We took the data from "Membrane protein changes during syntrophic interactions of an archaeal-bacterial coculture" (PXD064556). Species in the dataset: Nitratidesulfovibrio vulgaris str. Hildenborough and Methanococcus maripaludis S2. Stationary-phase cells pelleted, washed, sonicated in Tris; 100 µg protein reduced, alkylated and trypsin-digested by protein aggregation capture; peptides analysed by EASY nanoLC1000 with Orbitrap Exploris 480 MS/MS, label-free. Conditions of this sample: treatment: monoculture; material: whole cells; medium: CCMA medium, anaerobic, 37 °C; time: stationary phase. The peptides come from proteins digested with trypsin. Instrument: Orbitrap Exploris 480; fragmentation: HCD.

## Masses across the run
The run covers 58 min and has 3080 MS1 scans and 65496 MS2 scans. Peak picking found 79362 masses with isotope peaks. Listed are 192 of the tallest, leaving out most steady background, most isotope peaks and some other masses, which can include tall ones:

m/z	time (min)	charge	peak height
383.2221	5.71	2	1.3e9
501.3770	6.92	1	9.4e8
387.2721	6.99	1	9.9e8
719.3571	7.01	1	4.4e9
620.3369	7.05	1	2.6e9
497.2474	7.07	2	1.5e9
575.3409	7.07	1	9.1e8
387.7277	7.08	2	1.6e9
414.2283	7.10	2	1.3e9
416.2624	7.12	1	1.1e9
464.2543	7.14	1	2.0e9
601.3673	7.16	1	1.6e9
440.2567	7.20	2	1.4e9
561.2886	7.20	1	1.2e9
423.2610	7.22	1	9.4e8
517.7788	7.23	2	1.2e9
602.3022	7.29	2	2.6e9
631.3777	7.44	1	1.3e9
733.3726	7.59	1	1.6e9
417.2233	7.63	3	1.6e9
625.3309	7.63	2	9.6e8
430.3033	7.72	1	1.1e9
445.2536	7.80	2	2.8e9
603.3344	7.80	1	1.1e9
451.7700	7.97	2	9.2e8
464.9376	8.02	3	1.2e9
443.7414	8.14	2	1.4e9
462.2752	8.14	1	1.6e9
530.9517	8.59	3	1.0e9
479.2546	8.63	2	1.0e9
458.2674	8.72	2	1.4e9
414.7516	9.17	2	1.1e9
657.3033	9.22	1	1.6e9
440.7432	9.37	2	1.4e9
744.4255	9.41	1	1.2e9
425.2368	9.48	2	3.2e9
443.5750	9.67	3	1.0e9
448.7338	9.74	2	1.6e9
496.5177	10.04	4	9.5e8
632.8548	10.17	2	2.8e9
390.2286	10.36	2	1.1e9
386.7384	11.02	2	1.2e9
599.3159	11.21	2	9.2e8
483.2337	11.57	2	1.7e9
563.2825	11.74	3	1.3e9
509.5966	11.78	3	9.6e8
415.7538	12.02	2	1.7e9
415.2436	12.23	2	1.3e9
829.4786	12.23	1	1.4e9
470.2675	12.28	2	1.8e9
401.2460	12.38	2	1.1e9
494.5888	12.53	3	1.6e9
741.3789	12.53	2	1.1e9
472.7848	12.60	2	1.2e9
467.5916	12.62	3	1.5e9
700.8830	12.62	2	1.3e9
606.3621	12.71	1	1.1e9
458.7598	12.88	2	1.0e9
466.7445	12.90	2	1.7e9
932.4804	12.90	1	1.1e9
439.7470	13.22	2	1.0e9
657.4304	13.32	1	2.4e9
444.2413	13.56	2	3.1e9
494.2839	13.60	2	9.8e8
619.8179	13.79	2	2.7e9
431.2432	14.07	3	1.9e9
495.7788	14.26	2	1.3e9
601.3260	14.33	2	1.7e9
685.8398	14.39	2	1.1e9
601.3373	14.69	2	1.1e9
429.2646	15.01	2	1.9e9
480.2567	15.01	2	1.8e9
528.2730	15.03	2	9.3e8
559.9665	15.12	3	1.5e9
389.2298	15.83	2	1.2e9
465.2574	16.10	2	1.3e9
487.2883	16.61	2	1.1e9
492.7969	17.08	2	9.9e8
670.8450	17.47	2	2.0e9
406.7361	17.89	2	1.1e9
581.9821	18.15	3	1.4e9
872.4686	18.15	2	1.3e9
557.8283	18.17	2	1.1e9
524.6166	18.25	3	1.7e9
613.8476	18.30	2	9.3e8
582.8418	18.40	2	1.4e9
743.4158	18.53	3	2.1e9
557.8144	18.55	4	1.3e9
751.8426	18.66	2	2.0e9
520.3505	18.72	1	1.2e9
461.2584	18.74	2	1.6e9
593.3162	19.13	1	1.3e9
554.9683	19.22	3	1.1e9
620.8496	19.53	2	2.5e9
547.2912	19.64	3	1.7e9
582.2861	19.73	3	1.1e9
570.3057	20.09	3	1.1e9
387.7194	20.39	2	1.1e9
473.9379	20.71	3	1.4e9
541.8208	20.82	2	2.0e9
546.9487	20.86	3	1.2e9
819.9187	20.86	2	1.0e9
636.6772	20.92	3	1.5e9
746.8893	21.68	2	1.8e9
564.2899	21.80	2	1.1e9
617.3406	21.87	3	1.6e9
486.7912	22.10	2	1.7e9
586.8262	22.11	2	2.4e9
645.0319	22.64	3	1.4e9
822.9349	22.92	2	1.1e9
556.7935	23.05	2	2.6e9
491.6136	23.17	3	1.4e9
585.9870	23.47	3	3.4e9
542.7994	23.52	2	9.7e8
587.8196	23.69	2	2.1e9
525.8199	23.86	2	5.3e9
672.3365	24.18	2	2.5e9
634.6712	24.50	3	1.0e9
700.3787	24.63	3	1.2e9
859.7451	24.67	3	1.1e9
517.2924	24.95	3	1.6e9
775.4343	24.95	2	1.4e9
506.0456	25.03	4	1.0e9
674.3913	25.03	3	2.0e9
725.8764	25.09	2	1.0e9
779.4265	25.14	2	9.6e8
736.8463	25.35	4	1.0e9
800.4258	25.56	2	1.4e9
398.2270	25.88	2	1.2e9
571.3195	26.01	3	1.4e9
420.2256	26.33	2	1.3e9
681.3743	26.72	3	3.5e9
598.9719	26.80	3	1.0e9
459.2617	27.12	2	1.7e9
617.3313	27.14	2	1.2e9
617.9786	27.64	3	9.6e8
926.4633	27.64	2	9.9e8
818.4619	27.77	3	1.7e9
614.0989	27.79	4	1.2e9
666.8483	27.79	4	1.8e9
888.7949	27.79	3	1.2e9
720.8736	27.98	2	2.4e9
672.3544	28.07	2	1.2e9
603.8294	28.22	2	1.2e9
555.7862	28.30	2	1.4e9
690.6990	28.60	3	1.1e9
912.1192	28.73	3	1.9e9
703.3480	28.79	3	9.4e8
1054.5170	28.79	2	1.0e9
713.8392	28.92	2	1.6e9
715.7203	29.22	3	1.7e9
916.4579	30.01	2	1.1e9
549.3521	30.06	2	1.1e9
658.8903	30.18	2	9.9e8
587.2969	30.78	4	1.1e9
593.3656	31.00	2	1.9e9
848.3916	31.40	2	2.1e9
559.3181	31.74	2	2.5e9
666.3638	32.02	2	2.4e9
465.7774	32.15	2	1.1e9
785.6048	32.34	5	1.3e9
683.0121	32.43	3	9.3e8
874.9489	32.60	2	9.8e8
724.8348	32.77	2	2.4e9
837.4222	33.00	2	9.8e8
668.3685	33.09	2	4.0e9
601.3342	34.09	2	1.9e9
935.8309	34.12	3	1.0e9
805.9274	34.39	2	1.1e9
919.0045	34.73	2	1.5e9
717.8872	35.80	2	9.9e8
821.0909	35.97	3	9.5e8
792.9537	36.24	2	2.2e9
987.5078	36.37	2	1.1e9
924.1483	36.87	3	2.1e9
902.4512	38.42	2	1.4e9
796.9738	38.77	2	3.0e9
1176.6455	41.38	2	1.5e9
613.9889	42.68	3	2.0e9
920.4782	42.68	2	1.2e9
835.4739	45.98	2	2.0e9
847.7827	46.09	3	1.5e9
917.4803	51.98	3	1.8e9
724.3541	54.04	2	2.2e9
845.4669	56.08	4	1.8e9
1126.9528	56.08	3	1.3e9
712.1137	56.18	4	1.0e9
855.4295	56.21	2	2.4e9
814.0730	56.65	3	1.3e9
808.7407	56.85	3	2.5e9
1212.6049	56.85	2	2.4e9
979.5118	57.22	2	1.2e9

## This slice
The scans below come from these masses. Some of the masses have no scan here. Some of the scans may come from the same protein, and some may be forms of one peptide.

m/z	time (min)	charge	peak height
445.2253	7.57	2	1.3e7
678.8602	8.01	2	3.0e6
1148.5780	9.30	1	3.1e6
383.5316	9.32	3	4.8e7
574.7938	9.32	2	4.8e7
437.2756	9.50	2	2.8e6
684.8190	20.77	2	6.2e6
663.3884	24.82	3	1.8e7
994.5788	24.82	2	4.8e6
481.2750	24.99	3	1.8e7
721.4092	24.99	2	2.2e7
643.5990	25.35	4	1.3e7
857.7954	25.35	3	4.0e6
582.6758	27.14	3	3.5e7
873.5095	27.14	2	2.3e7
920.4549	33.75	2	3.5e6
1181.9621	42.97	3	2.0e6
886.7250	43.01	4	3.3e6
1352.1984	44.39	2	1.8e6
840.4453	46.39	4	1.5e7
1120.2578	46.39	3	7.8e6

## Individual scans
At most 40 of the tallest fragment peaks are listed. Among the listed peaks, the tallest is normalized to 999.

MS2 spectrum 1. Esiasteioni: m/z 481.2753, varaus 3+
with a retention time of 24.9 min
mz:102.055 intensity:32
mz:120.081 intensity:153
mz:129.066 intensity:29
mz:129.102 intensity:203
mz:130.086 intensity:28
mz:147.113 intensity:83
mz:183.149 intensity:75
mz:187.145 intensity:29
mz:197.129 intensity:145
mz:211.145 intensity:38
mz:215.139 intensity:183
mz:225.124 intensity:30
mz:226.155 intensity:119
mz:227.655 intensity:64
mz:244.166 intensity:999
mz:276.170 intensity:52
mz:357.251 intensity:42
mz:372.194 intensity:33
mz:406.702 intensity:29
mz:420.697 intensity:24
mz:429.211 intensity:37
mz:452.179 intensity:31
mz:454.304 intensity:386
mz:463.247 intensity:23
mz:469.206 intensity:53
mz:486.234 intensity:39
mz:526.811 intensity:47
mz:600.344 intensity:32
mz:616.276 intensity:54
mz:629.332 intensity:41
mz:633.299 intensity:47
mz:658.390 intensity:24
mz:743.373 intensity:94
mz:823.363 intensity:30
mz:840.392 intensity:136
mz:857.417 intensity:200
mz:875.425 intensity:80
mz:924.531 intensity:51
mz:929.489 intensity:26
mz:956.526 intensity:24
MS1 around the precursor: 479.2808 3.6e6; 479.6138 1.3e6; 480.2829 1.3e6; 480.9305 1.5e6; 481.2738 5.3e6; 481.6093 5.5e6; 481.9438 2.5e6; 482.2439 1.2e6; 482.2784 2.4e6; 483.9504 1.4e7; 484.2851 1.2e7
Suggested sequence: EIFKENNIPIPK
Confidence: near certain, 99%
Annotation:
147.113	y1+ +K
244.166	y2+ +P
357.251	y3+ +I
454.304	y4+ +P
227.655	y4++
526.811	y9++
600.344	y10++ +F
875.425	b7+
129.102	y1-H2O+
130.086	y1-NH3+
226.155	y2-H2O+
225.124	b2-H2O+
372.194	b3-H2O+
629.332	b5-H2O+
743.373	b6-H2O+
857.417	b7-H2O+
429.211	b7-H2O++
102.055	a1+
215.139	a2+
183.149	int. IP-CO
211.145	int. IP
276.170	int. FK
486.234	int. KENN
120.081	F immonium

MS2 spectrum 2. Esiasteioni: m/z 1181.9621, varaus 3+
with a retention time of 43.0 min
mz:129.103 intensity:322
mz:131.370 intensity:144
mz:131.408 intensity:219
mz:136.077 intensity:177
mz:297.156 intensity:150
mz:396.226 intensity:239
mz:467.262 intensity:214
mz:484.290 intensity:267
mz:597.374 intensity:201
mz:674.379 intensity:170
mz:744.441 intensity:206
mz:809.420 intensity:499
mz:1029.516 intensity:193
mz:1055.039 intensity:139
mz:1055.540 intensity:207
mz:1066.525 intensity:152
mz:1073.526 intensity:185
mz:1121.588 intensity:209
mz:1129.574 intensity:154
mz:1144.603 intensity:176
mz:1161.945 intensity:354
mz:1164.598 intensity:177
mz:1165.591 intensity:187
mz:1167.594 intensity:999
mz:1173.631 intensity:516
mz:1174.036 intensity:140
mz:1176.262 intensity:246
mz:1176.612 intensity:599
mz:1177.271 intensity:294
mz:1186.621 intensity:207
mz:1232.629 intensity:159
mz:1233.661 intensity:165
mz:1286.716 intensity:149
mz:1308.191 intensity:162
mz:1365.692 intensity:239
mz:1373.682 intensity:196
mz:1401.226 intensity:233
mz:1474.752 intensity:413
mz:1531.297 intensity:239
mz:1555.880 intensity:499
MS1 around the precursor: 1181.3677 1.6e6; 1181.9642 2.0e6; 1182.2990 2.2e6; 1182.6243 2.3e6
Suggested sequence: GKAGGILFADNVDDANEKIESLIGNTVKGELVEK
Confidence: toss-up, 60%
Annotation:
674.379	y6+
1173.631	y11+
1286.716	y12+ +I
484.290	b6+
597.374	b7+ +L
744.441	b8+ +F
1373.682	b14+
1029.516	b20++
1129.574	b22++ +SL
129.103	y1-H2O+
297.156	b4-NH3+
467.262	b6-NH3+
1176.262	precursor-NH3+++

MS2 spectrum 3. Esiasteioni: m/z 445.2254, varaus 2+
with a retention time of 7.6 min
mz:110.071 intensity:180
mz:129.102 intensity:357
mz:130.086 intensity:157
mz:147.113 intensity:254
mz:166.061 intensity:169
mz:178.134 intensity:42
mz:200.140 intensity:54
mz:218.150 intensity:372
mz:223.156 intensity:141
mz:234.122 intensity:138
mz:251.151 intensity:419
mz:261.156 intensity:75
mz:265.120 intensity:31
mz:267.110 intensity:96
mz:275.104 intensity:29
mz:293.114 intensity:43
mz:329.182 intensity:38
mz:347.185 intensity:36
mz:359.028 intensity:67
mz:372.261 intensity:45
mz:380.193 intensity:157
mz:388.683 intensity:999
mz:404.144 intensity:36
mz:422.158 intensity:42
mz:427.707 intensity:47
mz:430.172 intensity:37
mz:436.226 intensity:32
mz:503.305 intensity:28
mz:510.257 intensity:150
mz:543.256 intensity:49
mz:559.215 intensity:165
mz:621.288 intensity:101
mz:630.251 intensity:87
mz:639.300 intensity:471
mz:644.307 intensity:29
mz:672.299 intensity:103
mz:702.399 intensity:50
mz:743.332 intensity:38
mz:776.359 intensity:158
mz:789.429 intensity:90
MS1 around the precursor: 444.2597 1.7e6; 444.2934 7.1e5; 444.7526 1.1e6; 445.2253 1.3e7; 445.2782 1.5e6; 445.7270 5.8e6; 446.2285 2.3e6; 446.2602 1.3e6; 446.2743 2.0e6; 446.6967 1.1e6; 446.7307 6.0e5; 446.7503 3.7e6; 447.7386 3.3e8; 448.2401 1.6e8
Suggested sequence: LHEYEAK
Confidence: near certain, 99%
Annotation:
147.113	y1+ +K
218.150	y2+ +A
510.257	y4+ +YE
639.300	y5+ +E
776.359	y6+ +H
388.683	y6++
251.151	b2+ +LH
380.193	b3+ +E
543.256	b4+ +Y
672.299	b5+ +E
743.332	b6+ +A
129.102	y1-H2O+
130.086	y1-NH3+
200.140	y2-H2O+
329.182	y3-H2O+
621.288	y5-H2O+
223.156	a2+
644.307	a5+
265.120	int. EY-CO
267.110	int. HE
275.104	int. EY-H2O
293.114	int. EY
404.144	int. EYE-H2O
422.158	int. EYE
430.172	int. HEY
559.215	int. HEYE
110.071	H immonium

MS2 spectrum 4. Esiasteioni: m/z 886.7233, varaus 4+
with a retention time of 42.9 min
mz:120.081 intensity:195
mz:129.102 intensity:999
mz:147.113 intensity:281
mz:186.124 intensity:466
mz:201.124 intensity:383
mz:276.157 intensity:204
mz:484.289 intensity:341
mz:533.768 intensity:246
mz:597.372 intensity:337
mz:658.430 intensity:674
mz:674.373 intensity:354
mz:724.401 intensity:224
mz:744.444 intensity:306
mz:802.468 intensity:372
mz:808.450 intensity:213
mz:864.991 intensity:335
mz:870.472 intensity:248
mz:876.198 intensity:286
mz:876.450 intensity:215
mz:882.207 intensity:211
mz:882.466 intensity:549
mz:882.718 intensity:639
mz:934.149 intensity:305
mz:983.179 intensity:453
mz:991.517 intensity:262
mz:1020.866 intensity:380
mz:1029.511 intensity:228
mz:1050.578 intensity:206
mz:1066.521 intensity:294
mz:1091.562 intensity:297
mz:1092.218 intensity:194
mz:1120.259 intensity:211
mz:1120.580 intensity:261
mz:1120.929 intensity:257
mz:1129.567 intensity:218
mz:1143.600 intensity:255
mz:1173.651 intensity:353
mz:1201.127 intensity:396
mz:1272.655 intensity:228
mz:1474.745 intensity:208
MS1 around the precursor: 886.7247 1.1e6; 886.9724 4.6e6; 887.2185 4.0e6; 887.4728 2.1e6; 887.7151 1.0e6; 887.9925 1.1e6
Suggested sequence: GKAGGILFADNVDDANEKIESLIGNTVKGELVEK
Confidence: very likely, 90%
Annotation:
147.113	y1+ +K
276.157	y2+ +E
674.373	y6+
802.468	y7+ +K
1173.651	y11+
808.450	y15++
864.991	y16++ +I
1050.578	y19++ +NEK
724.401	y20+++ +A
1201.127	y22++ +DD
934.149	y26+++
983.179	y27+++ +F
1020.866	y28+++ +L
1120.259	y32+++
186.124	b2+ +GK
484.289	b6+
597.372	b7+ +L
744.444	b8+ +F
1029.511	b20++
1129.567	b22++ +SL
129.102	y1-H2O+
882.207	precursor-H2O++++
882.466	precursor-NH3++++
201.124	int. SL
120.081	F immonium
882.718	precursor-NH3++++ isotope

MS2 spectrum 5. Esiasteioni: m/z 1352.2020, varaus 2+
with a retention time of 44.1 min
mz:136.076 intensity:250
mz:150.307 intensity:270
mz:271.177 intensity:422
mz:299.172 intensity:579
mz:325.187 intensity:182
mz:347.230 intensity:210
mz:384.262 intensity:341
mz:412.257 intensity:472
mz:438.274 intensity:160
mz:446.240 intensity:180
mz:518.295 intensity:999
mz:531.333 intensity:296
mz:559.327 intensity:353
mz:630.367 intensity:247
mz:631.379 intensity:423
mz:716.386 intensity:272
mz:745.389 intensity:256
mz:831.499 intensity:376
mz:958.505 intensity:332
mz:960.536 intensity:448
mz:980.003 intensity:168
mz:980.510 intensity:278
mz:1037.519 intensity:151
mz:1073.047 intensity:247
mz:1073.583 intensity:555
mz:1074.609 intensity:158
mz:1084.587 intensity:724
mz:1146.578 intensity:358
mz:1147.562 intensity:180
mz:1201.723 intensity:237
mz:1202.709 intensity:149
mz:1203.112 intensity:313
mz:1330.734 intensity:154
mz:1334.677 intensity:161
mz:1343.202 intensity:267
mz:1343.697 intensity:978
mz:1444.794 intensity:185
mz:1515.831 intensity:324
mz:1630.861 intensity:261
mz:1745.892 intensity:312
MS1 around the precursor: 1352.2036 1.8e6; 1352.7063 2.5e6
Suggested sequence: AGGILFADNVDDANEKIESLIGNTVK
Confidence: near certain, 99%
Annotation:
347.230	y3+ +TVK
518.295	y5+ +GN
631.379	y6+ +I
831.499	y8+ +SL
960.536	y9+ +E
1201.723	y11+ +KI
1330.734	y12+ +E
1444.794	y13+ +N
1515.831	y14+ +A
1630.861	y15+ +D
1745.892	y16+ +D
980.003	y18++ +NV
1037.519	y19++ +D
1073.047	y20++ +A
1146.578	y21++ +F
1203.112	y22++ +L
299.172	b4+
412.257	b5+ +L
559.327	b6+ +F
630.367	b7+ +A
745.389	b8+ +D
958.505	b10+ +NV
271.177	a4+
384.262	a5+
531.333	a6+
1343.202	precursor-H2O++
1343.697	precursor-NH3++
980.510	y18++ isotope

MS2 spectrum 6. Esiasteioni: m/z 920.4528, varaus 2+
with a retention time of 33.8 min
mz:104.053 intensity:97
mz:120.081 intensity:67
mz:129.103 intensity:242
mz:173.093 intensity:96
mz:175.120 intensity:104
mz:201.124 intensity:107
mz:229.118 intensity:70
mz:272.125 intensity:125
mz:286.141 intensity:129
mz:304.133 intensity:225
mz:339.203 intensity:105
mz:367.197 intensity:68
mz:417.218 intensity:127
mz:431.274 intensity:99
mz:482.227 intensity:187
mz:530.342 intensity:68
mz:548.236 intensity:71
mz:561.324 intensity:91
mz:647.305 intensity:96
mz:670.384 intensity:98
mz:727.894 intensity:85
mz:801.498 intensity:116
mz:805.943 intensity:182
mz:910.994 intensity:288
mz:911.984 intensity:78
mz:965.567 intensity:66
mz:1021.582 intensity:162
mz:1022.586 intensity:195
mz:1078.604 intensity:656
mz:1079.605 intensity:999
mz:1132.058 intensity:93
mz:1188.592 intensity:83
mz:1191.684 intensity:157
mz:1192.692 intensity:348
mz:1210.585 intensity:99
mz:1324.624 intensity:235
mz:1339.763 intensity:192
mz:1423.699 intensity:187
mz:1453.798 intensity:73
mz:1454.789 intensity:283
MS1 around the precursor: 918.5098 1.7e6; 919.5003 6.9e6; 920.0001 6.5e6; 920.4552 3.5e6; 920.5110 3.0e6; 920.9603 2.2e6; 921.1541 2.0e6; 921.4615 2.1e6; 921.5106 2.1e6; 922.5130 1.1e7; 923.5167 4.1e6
Suggested sequence: TAMIVNSNSMMVSDLVK
Confidence: very likely, 90%
Annotation:
561.324	y5+
1210.585	y11+
1324.624	y12+ +N
1423.699	y13+ +V
173.093	b2+ +TA
304.133	b3+ +M
417.218	b4+ +I
129.103	y1-H2O+
104.053	M immonium
Likely also present: EVGVDFIGGYSALVQKR [z=2] - y1+ 175.120, b2+ 229.118, b3+ 286.141, y3+ 431.274, y4+ 530.342, b6+ 647.305, y7+ 801.498, y9+ 1021.582, y10+ 1078.604, y11+ 1191.684

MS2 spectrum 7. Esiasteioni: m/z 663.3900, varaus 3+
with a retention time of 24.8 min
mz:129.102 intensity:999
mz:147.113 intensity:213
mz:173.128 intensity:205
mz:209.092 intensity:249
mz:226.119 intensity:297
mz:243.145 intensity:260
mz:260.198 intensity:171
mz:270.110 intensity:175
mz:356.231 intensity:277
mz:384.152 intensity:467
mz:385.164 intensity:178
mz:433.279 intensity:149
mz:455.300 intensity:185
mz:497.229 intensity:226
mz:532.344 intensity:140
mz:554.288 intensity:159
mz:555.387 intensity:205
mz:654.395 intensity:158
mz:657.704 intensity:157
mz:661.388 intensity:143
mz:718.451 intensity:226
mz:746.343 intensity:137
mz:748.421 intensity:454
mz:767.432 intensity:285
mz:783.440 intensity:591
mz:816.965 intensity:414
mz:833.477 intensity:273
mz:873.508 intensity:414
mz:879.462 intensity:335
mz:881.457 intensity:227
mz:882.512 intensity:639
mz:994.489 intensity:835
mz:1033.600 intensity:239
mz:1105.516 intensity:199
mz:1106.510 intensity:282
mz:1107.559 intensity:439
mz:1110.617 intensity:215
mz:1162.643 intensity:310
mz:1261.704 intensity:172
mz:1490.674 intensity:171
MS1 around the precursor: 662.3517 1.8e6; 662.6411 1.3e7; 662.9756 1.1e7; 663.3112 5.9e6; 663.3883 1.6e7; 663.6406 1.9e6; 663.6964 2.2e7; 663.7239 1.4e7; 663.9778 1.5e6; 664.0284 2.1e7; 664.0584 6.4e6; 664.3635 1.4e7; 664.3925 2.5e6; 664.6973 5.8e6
Suggested sequence: NKLVSGKVESIDYPVVIK
Confidence: near certain, 99%
Annotation:
147.113	y1+ +K
260.198	y2+ +I
555.387	y5+ +PVV
718.451	y6+ +Y
833.477	y7+ +D
1033.600	y9+ +SI
1162.643	y10+ +E
1261.704	y11+ +V
767.432	y14++ +SGK
816.965	y15++ +V
873.508	y16++ +L
243.145	b2+ +NK
356.231	b3+ +L
455.300	b4+ +V
129.102	y1-H2O+
226.119	b2-NH3+
Likely also present: KVGIGQAEVIDMSEVASKK [z=3] - y4+ 433.279, y5+ 532.344, b7+ 654.395, y6+ 661.388, y7+ 748.421, b8+ 783.440, y8+ 879.462, b9+ 882.512, y9+ 994.489, b11+ 1110.617

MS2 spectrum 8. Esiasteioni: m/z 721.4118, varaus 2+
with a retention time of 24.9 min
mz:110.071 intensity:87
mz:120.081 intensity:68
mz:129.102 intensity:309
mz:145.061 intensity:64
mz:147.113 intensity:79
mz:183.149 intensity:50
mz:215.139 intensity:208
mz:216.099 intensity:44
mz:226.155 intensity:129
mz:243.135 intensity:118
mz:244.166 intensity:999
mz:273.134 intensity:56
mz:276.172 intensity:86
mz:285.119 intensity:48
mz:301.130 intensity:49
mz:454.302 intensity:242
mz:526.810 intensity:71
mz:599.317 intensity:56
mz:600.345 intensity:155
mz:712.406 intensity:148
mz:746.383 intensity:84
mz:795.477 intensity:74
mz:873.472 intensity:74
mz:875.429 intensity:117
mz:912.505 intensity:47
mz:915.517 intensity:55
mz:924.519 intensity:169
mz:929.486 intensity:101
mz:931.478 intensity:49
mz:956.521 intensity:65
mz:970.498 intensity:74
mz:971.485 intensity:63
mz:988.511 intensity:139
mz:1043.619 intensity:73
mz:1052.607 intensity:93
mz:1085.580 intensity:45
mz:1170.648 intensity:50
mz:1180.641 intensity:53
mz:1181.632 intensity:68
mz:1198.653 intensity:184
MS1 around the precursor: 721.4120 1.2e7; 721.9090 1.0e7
Same neutral mass as scan 1, in a different charge state and at about the same time. The peaks in common include scan 1's b7+, y1+, y2+, y4+, y9++ and y10++.
Suggested sequence: EIFKENNIPIPK
Confidence: near certain, 99%
Annotation:
147.113	y1+ +K
244.166	y2+ +P
454.302	y4+ +PI
795.477	y7+ +NNI
924.519	y8+ +E
1052.607	y9+ +K
526.810	y9++
600.345	y10++ +F
243.135	b2+ +EI
875.429	b7+
988.511	b8+ +I
1085.580	b9+ +P
1198.653	b10+ +I
129.102	y1-H2O+
226.155	y2-H2O+
970.498	b8-H2O+
971.485	b8-NH3+
1180.641	b10-H2O+
1181.632	b10-NH3+
215.139	a2+
712.406	precursor-H2O++
276.172	int. FK
120.081	F immonium

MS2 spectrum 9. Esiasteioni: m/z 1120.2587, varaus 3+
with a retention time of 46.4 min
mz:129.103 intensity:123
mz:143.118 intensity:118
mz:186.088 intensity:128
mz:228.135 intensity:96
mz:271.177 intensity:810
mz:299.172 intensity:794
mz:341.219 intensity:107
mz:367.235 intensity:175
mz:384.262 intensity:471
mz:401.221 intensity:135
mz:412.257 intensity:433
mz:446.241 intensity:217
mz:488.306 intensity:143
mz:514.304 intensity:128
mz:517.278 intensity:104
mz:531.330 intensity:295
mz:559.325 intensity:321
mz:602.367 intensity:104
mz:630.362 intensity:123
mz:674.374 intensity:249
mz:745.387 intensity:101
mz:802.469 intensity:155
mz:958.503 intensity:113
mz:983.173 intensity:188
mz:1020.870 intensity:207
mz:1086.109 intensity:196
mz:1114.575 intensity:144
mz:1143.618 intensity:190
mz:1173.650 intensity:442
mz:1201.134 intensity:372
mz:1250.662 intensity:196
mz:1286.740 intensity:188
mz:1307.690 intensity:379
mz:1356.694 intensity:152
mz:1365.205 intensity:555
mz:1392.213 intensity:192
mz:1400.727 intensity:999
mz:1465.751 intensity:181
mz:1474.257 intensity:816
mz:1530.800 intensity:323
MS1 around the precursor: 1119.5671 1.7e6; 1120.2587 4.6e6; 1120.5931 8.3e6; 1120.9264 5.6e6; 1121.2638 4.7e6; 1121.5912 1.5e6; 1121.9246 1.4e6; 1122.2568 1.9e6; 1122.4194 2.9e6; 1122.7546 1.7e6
Against scan 4, the neutral mass is about 185.11 Da lighter. The peaks in common include that scan's y6+, y7+, y11+ and y22++. Moved by the same mass: that scan's b6+ to 299.172 (b4+ here), b7+ to 412.257 (b5+ here), b8+ to 559.325 (b6+ here).
Suggested sequence: AGGILFADNVDDANEKIESLIGNTVKGELVEK
Confidence: very likely, 90%
Annotation:
488.306	y4+
674.374	y6+ +GE
802.469	y7+ +K
1173.650	y11+
1286.740	y12+ +I
1086.109	y20++
1143.618	y21++ +D
1201.134	y22++ +D
1250.662	y23++ +V
1307.690	y24++ +N
1365.205	y25++ +D
1400.727	y26++ +A
1474.257	y27++ +F
1530.800	y28++ +L
186.088	b3+ +AGG
299.172	b4+ +I
412.257	b5+ +L
559.325	b6+ +F
630.362	b7+ +A
745.387	b8+ +D
958.503	b10+ +NV
129.103	y1-H2O+
1356.694	y25-NH3++
1392.213	y26-NH3++
1465.751	y27-NH3++
271.177	a4+
384.262	a5+
531.330	a6+
602.367	a7+
1114.575	precursor-NH3+++
228.135	int. GGI
341.219	int. GGIL

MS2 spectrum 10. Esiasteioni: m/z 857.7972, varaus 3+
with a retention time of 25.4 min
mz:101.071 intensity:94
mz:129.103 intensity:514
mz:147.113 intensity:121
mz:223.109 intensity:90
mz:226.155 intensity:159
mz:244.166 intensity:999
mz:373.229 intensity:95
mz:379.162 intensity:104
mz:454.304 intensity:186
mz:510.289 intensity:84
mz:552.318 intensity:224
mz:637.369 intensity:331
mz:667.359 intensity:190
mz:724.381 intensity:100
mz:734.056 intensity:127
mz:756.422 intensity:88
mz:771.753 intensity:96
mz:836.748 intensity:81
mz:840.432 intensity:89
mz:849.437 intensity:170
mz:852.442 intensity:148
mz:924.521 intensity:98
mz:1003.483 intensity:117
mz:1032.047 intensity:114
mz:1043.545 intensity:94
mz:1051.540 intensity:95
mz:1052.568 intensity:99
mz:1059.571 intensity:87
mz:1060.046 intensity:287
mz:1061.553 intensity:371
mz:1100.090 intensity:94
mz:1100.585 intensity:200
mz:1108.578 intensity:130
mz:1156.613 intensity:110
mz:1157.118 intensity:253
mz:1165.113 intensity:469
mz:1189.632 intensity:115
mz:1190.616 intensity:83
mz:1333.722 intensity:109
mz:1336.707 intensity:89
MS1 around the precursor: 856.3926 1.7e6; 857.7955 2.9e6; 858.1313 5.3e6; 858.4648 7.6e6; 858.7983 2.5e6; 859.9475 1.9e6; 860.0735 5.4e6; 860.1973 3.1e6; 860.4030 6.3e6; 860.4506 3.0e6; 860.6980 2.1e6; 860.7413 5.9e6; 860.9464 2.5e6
Compared with scan 8, this peptide measures about 1129.56 Da heavier. The peaks in common include that scan's y1+, y2+, y4+ and y8+.
Suggested sequence: MKLHEYEAKEIFKENNIPIPK
Confidence: very likely, 90%
Annotation:
147.113	y1+ +K
244.166	y2+ +P
454.304	y4+ +PI
924.521	y8+
1100.090	y18++
1156.613	y19++ +L
373.229	b3+ +MKL
510.289	b4+ +H
129.103	y1-H2O+
226.155	y2-H2O+
1100.585	y18++ isotope
1157.118	y19++ isotope

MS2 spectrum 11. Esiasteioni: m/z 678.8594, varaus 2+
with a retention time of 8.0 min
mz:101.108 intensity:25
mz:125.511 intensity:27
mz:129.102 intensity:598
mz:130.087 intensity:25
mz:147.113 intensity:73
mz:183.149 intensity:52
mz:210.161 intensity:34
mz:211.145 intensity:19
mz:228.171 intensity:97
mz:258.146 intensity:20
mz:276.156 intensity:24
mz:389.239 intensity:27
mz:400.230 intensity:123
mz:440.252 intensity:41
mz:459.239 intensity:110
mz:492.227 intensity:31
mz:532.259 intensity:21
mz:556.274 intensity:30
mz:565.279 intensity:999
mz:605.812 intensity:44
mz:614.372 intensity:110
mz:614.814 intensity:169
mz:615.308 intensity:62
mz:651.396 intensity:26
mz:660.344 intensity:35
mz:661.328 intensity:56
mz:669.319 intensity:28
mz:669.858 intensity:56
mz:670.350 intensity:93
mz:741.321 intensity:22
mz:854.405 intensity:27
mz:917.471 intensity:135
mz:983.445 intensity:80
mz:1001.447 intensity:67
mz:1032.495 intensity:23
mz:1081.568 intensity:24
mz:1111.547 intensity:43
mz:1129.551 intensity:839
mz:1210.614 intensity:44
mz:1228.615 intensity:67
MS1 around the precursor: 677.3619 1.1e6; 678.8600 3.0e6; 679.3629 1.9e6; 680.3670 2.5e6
Suggested sequence: KVPDNREELEK
Confidence: near certain, 99%
Annotation:
147.113	y1+ +K
276.156	y2+ +E
389.239	y3+ +L
917.471	y7+
459.239	y7++
1032.495	y8+ +D
1129.551	y9+ +P
565.279	y9++
1228.615	y10+ +V
614.814	y10++
228.171	b2+ +KV
440.252	b4+ +PD
1081.568	b9+
1210.614	b10+ +E
605.812	b10++
129.102	y1-H2O+
130.087	y1-NH3+
258.146	y2-H2O+
1111.547	y9-H2O+
556.274	y9-H2O++
210.161	b2-H2O+
211.145	b2-NH3+
101.108	a1+
669.858	precursor-H2O++
670.350	precursor-NH3++
741.321	int. PDNREE

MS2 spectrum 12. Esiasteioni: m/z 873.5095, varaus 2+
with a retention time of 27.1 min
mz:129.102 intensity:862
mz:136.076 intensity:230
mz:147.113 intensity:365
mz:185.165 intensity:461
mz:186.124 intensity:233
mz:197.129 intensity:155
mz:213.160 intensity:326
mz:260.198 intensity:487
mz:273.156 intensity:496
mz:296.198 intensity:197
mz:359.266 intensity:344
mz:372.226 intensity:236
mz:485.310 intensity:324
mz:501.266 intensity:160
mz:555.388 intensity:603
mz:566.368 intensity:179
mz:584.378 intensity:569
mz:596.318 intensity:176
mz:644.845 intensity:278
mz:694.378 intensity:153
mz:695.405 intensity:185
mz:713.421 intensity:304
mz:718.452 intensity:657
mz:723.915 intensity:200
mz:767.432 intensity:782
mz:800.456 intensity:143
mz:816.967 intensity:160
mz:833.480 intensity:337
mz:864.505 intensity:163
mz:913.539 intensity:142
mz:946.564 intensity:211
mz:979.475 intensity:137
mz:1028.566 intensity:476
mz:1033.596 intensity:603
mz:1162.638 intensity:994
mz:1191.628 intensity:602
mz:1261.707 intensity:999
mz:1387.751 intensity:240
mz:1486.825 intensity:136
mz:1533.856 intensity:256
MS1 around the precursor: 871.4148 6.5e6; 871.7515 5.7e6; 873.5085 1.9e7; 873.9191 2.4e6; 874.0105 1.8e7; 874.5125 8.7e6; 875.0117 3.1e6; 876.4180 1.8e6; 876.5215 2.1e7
Compared with scan 7, this peptide measures about 242.14 Da lighter. The peaks in common include scan 7's y5+, y6+, y7+, y9+, y10+, y11+, y14++ and y15++. Shifted by that mass: scan 7's b4+ to 213.160 (b2+ here).
Suggested sequence: LVSGKVESIDYPVVIK
Confidence: near certain, 99%
Annotation:
147.113	y1+ +K
260.198	y2+ +I
359.266	y3+ +V
555.388	y5+ +PV
718.452	y6+ +Y
833.480	y7+ +D
946.564	y8+ +I
1033.596	y9+ +S
1162.638	y10+ +E
1261.707	y11+ +V
695.405	y12++ +K
723.915	y13++ +G
1533.856	y14+ +S
767.432	y14++
816.967	y15++ +V
213.160	b2+ +LV
485.310	b5+ +SGK
584.378	b6+ +V
713.421	b7+ +E
800.456	b8+ +S
913.539	b9+ +I
1028.566	b10+ +D
1191.628	b11+ +Y
596.318	b11++
644.845	b12++ +P
1387.751	b13+ +V
694.378	b13++
1486.825	b14+ +V
129.102	y1-H2O+
566.368	b6-H2O+
185.165	a2+
864.505	precursor-H2O++
186.124	int. GK
197.129	int. PV
273.156	int. SGK
296.198	int. PVV
372.226	int. VSGK
136.076	Y immonium

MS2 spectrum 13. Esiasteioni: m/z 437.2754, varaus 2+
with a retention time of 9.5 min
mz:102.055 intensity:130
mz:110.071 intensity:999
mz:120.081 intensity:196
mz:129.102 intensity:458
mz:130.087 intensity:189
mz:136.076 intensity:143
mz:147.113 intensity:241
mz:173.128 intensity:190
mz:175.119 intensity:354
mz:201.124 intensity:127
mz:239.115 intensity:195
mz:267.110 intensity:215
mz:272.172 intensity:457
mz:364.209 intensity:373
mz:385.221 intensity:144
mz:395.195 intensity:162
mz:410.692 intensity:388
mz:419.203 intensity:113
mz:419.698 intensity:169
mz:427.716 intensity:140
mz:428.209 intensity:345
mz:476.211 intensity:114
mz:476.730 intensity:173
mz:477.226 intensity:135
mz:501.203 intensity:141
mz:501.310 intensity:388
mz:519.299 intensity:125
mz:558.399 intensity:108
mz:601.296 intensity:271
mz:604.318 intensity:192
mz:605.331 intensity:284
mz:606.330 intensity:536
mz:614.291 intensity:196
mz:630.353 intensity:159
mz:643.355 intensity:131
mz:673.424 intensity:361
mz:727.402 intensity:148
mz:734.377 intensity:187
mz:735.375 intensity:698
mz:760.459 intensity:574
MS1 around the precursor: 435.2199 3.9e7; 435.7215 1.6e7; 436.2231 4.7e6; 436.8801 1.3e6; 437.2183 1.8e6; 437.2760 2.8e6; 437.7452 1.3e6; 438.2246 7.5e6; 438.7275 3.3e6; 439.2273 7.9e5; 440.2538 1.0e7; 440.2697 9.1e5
Suggested sequence: TGDLVIKK
Confidence: long shot, 35%
Annotation:
147.113	y1+ +K
129.102	y1-H2O+
130.087	y1-NH3+

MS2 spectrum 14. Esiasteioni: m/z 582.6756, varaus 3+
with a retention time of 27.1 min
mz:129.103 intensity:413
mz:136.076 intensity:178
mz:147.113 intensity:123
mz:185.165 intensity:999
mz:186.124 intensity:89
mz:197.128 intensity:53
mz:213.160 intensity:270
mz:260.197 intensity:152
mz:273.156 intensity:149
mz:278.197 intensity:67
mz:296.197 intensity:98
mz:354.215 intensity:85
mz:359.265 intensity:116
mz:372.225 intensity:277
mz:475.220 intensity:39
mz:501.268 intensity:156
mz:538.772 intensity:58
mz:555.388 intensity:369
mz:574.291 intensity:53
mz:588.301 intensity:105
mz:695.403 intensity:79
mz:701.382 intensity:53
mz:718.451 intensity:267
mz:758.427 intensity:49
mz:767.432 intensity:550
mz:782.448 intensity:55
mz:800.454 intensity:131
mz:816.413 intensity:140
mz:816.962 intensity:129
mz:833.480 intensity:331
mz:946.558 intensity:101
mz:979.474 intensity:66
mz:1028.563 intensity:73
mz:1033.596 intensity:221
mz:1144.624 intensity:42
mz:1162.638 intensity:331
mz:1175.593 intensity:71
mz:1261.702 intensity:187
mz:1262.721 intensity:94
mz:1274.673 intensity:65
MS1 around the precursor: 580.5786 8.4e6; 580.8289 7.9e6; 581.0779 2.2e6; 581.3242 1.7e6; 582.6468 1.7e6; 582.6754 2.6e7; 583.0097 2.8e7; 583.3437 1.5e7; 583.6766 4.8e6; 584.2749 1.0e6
Same neutral mass as scan 12, in a different charge state and at about the same time. The peaks in common include that scan's y7+, y8+, y9+, y10+, y11+, y12++, y14++ and y15++.
Suggested sequence: LVSGKVESIDYPVVIK
Confidence: near certain, 99%
Annotation:
147.113	y1+ +K
260.197	y2+ +I
359.265	y3+ +V
555.388	y5+ +PV
278.197	y5++
718.451	y6+ +Y
833.480	y7+ +D
946.558	y8+ +I
1033.596	y9+ +S
1162.638	y10+ +E
1261.702	y11+ +V
695.403	y12++ +K
767.432	y14++ +SG
816.962	y15++ +V
213.160	b2+ +LV
800.454	b8+
1028.563	b10+ +ID
129.103	y1-H2O+
1144.624	y10-H2O+
758.427	y14-H2O++
782.448	b8-H2O+
185.165	a2+
186.124	int. GK
197.128	int. PV
273.156	int. SGK
296.197	int. PVV
372.225	int. VSGK
475.220	int. DYPV
136.076	Y immonium

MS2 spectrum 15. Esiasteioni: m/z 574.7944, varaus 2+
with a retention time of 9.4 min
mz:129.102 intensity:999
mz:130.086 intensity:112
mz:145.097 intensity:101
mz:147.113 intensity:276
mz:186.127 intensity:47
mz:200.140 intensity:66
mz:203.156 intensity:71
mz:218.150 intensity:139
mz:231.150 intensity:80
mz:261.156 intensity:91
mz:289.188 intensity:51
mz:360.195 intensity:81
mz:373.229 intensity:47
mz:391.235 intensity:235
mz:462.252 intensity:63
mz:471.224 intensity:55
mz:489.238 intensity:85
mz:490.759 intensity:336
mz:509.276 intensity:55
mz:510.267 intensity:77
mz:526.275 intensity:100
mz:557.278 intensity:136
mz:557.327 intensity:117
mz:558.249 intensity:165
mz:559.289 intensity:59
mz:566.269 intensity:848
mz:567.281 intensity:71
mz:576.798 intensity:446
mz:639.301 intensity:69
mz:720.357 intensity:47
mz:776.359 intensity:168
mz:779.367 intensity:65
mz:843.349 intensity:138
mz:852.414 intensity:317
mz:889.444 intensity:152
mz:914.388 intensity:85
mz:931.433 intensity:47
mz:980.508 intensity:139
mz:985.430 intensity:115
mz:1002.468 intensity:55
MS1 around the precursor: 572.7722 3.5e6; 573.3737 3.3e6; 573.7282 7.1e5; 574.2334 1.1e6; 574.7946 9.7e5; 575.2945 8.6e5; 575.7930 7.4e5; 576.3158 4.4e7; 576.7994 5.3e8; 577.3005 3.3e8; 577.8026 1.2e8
Compared with scan 3, the neutral mass is about 259.14 Da heavier. Recurring here: scan 3's y1+, y2+, y5+ and y6+. Shifted by that mass: scan 3's b5+ to 931.433 (b7+ here), b6+ to 1002.468 (b8+ here).
Suggested sequence: MKLHEYEAK
Confidence: near certain, 99%
Annotation:
147.113	y1+ +K
218.150	y2+ +A
639.301	y5+ +EYE
776.359	y6+ +H
889.444	y7+ +L
509.276	y8++ +K
373.229	b3+ +MKL
931.433	b7+
1002.468	b8+ +A
129.102	y1-H2O+
130.086	y1-NH3+
200.140	y2-H2O+

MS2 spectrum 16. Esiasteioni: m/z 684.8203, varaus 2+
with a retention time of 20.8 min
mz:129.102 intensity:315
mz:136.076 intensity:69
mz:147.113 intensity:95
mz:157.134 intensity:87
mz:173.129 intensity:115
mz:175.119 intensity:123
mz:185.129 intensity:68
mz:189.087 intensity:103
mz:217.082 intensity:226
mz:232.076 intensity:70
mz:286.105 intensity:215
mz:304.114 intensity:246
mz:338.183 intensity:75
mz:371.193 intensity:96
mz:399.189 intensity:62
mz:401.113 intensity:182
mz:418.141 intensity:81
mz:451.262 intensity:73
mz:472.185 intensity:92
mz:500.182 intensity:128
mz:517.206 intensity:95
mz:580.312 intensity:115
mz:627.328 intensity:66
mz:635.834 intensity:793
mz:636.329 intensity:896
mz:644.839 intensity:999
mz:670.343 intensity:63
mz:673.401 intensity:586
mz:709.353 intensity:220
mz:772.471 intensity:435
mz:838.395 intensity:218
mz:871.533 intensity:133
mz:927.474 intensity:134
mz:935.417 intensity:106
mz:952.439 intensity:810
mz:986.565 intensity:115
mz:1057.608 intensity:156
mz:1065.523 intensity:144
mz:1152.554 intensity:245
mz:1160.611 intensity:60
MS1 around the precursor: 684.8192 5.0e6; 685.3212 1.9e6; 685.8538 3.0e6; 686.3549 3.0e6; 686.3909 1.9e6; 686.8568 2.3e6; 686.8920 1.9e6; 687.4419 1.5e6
Suggested sequence: TDSINEEEIYR
Confidence: near certain, 99%
Annotation:
175.119	y1+ +R
338.183	y2+ +Y
451.262	y3+ +I
580.312	y4+ +E
709.353	y5+ +E
838.395	y6+ +E
952.439	y7+ +N
1065.523	y8+ +I
1152.554	y9+ +S
217.082	b2+ +TD
304.114	b3+ +S
935.417	y7-NH3+
286.105	b3-H2O+
399.189	b4-H2O+
189.087	a2+
136.076	Y immonium

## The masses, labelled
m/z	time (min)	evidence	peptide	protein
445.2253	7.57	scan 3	LHEYEAK	sucC
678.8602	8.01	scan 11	KVPDNREELEK	Molybdenum cofactor biosynthesis protein:MoeA N-terminal region, domain I and II:MoeA C-terminal, domain IV (Q6LWT7)
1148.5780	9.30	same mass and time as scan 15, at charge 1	MKLHEYEAK	sucC
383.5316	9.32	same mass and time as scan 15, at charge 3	MKLHEYEAK	sucC
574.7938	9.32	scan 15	MKLHEYEAK	sucC
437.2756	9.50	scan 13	TGDLVIKK (only a guess)	a variant or close relative of Molybdenum cofactor biosynthesis protein:MoeA N-terminal region, domain I and II:MoeA C-terminal, domain IV (Q6LWT7), if the peptide is right
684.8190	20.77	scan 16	TDSINEEEIYR	Molybdenum cofactor biosynthesis protein:MoeA N-terminal region, domain I and II:MoeA C-terminal, domain IV (Q6LWT7)
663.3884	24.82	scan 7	NKLVSGKVESIDYPVVIK	sucC
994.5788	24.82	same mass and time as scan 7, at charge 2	NKLVSGKVESIDYPVVIK	sucC
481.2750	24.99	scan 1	EIFKENNIPIPK	sucC
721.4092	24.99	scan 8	EIFKENNIPIPK	sucC
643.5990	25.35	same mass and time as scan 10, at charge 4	MKLHEYEAKEIFKENNIPIPK	sucC
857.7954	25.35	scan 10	MKLHEYEAKEIFKENNIPIPK	sucC
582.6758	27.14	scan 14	LVSGKVESIDYPVVIK	sucC
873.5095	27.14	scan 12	LVSGKVESIDYPVVIK	sucC
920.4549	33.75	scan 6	TAMIVNSNSMMVSDLVK	Molybdenum cofactor biosynthesis protein:MoeA N-terminal region, domain I and II:MoeA C-terminal, domain IV (Q6LWT7)
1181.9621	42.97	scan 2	GKAGGILFADNVDDANEKIESLIGNTVKGELVEK (uncertain)	sucC, if the peptide is right
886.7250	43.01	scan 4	GKAGGILFADNVDDANEKIESLIGNTVKGELVEK	sucC
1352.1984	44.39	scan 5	AGGILFADNVDDANEKIESLIGNTVK	sucC
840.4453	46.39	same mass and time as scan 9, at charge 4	AGGILFADNVDDANEKIESLIGNTVKGELVEK	sucC
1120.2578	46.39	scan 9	AGGILFADNVDDANEKIESLIGNTVKGELVEK	sucC

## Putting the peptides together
- Scans 1, 3, 4, 5, 7, 8, 9, 10, 12, 14 and 15: 9 peptides of Succinate-CoA ligase (ADP-forming), beta chain (sucC, Q6LY86). These scans cover residues 1-39 and 48-81 of its 362 residues. Scan 2 may belong here too.
- Scans 6, 11 and 16: 3 peptides of Molybdenum cofactor biosynthesis protein:MoeA N-terminal region, domain I and II:MoeA C-terminal, domain IV (MMP1619, Q6LWT7). These scans cover residues 86-96, 202-218 and 229-239 of its 402 residues. Scan 13 may belong here too.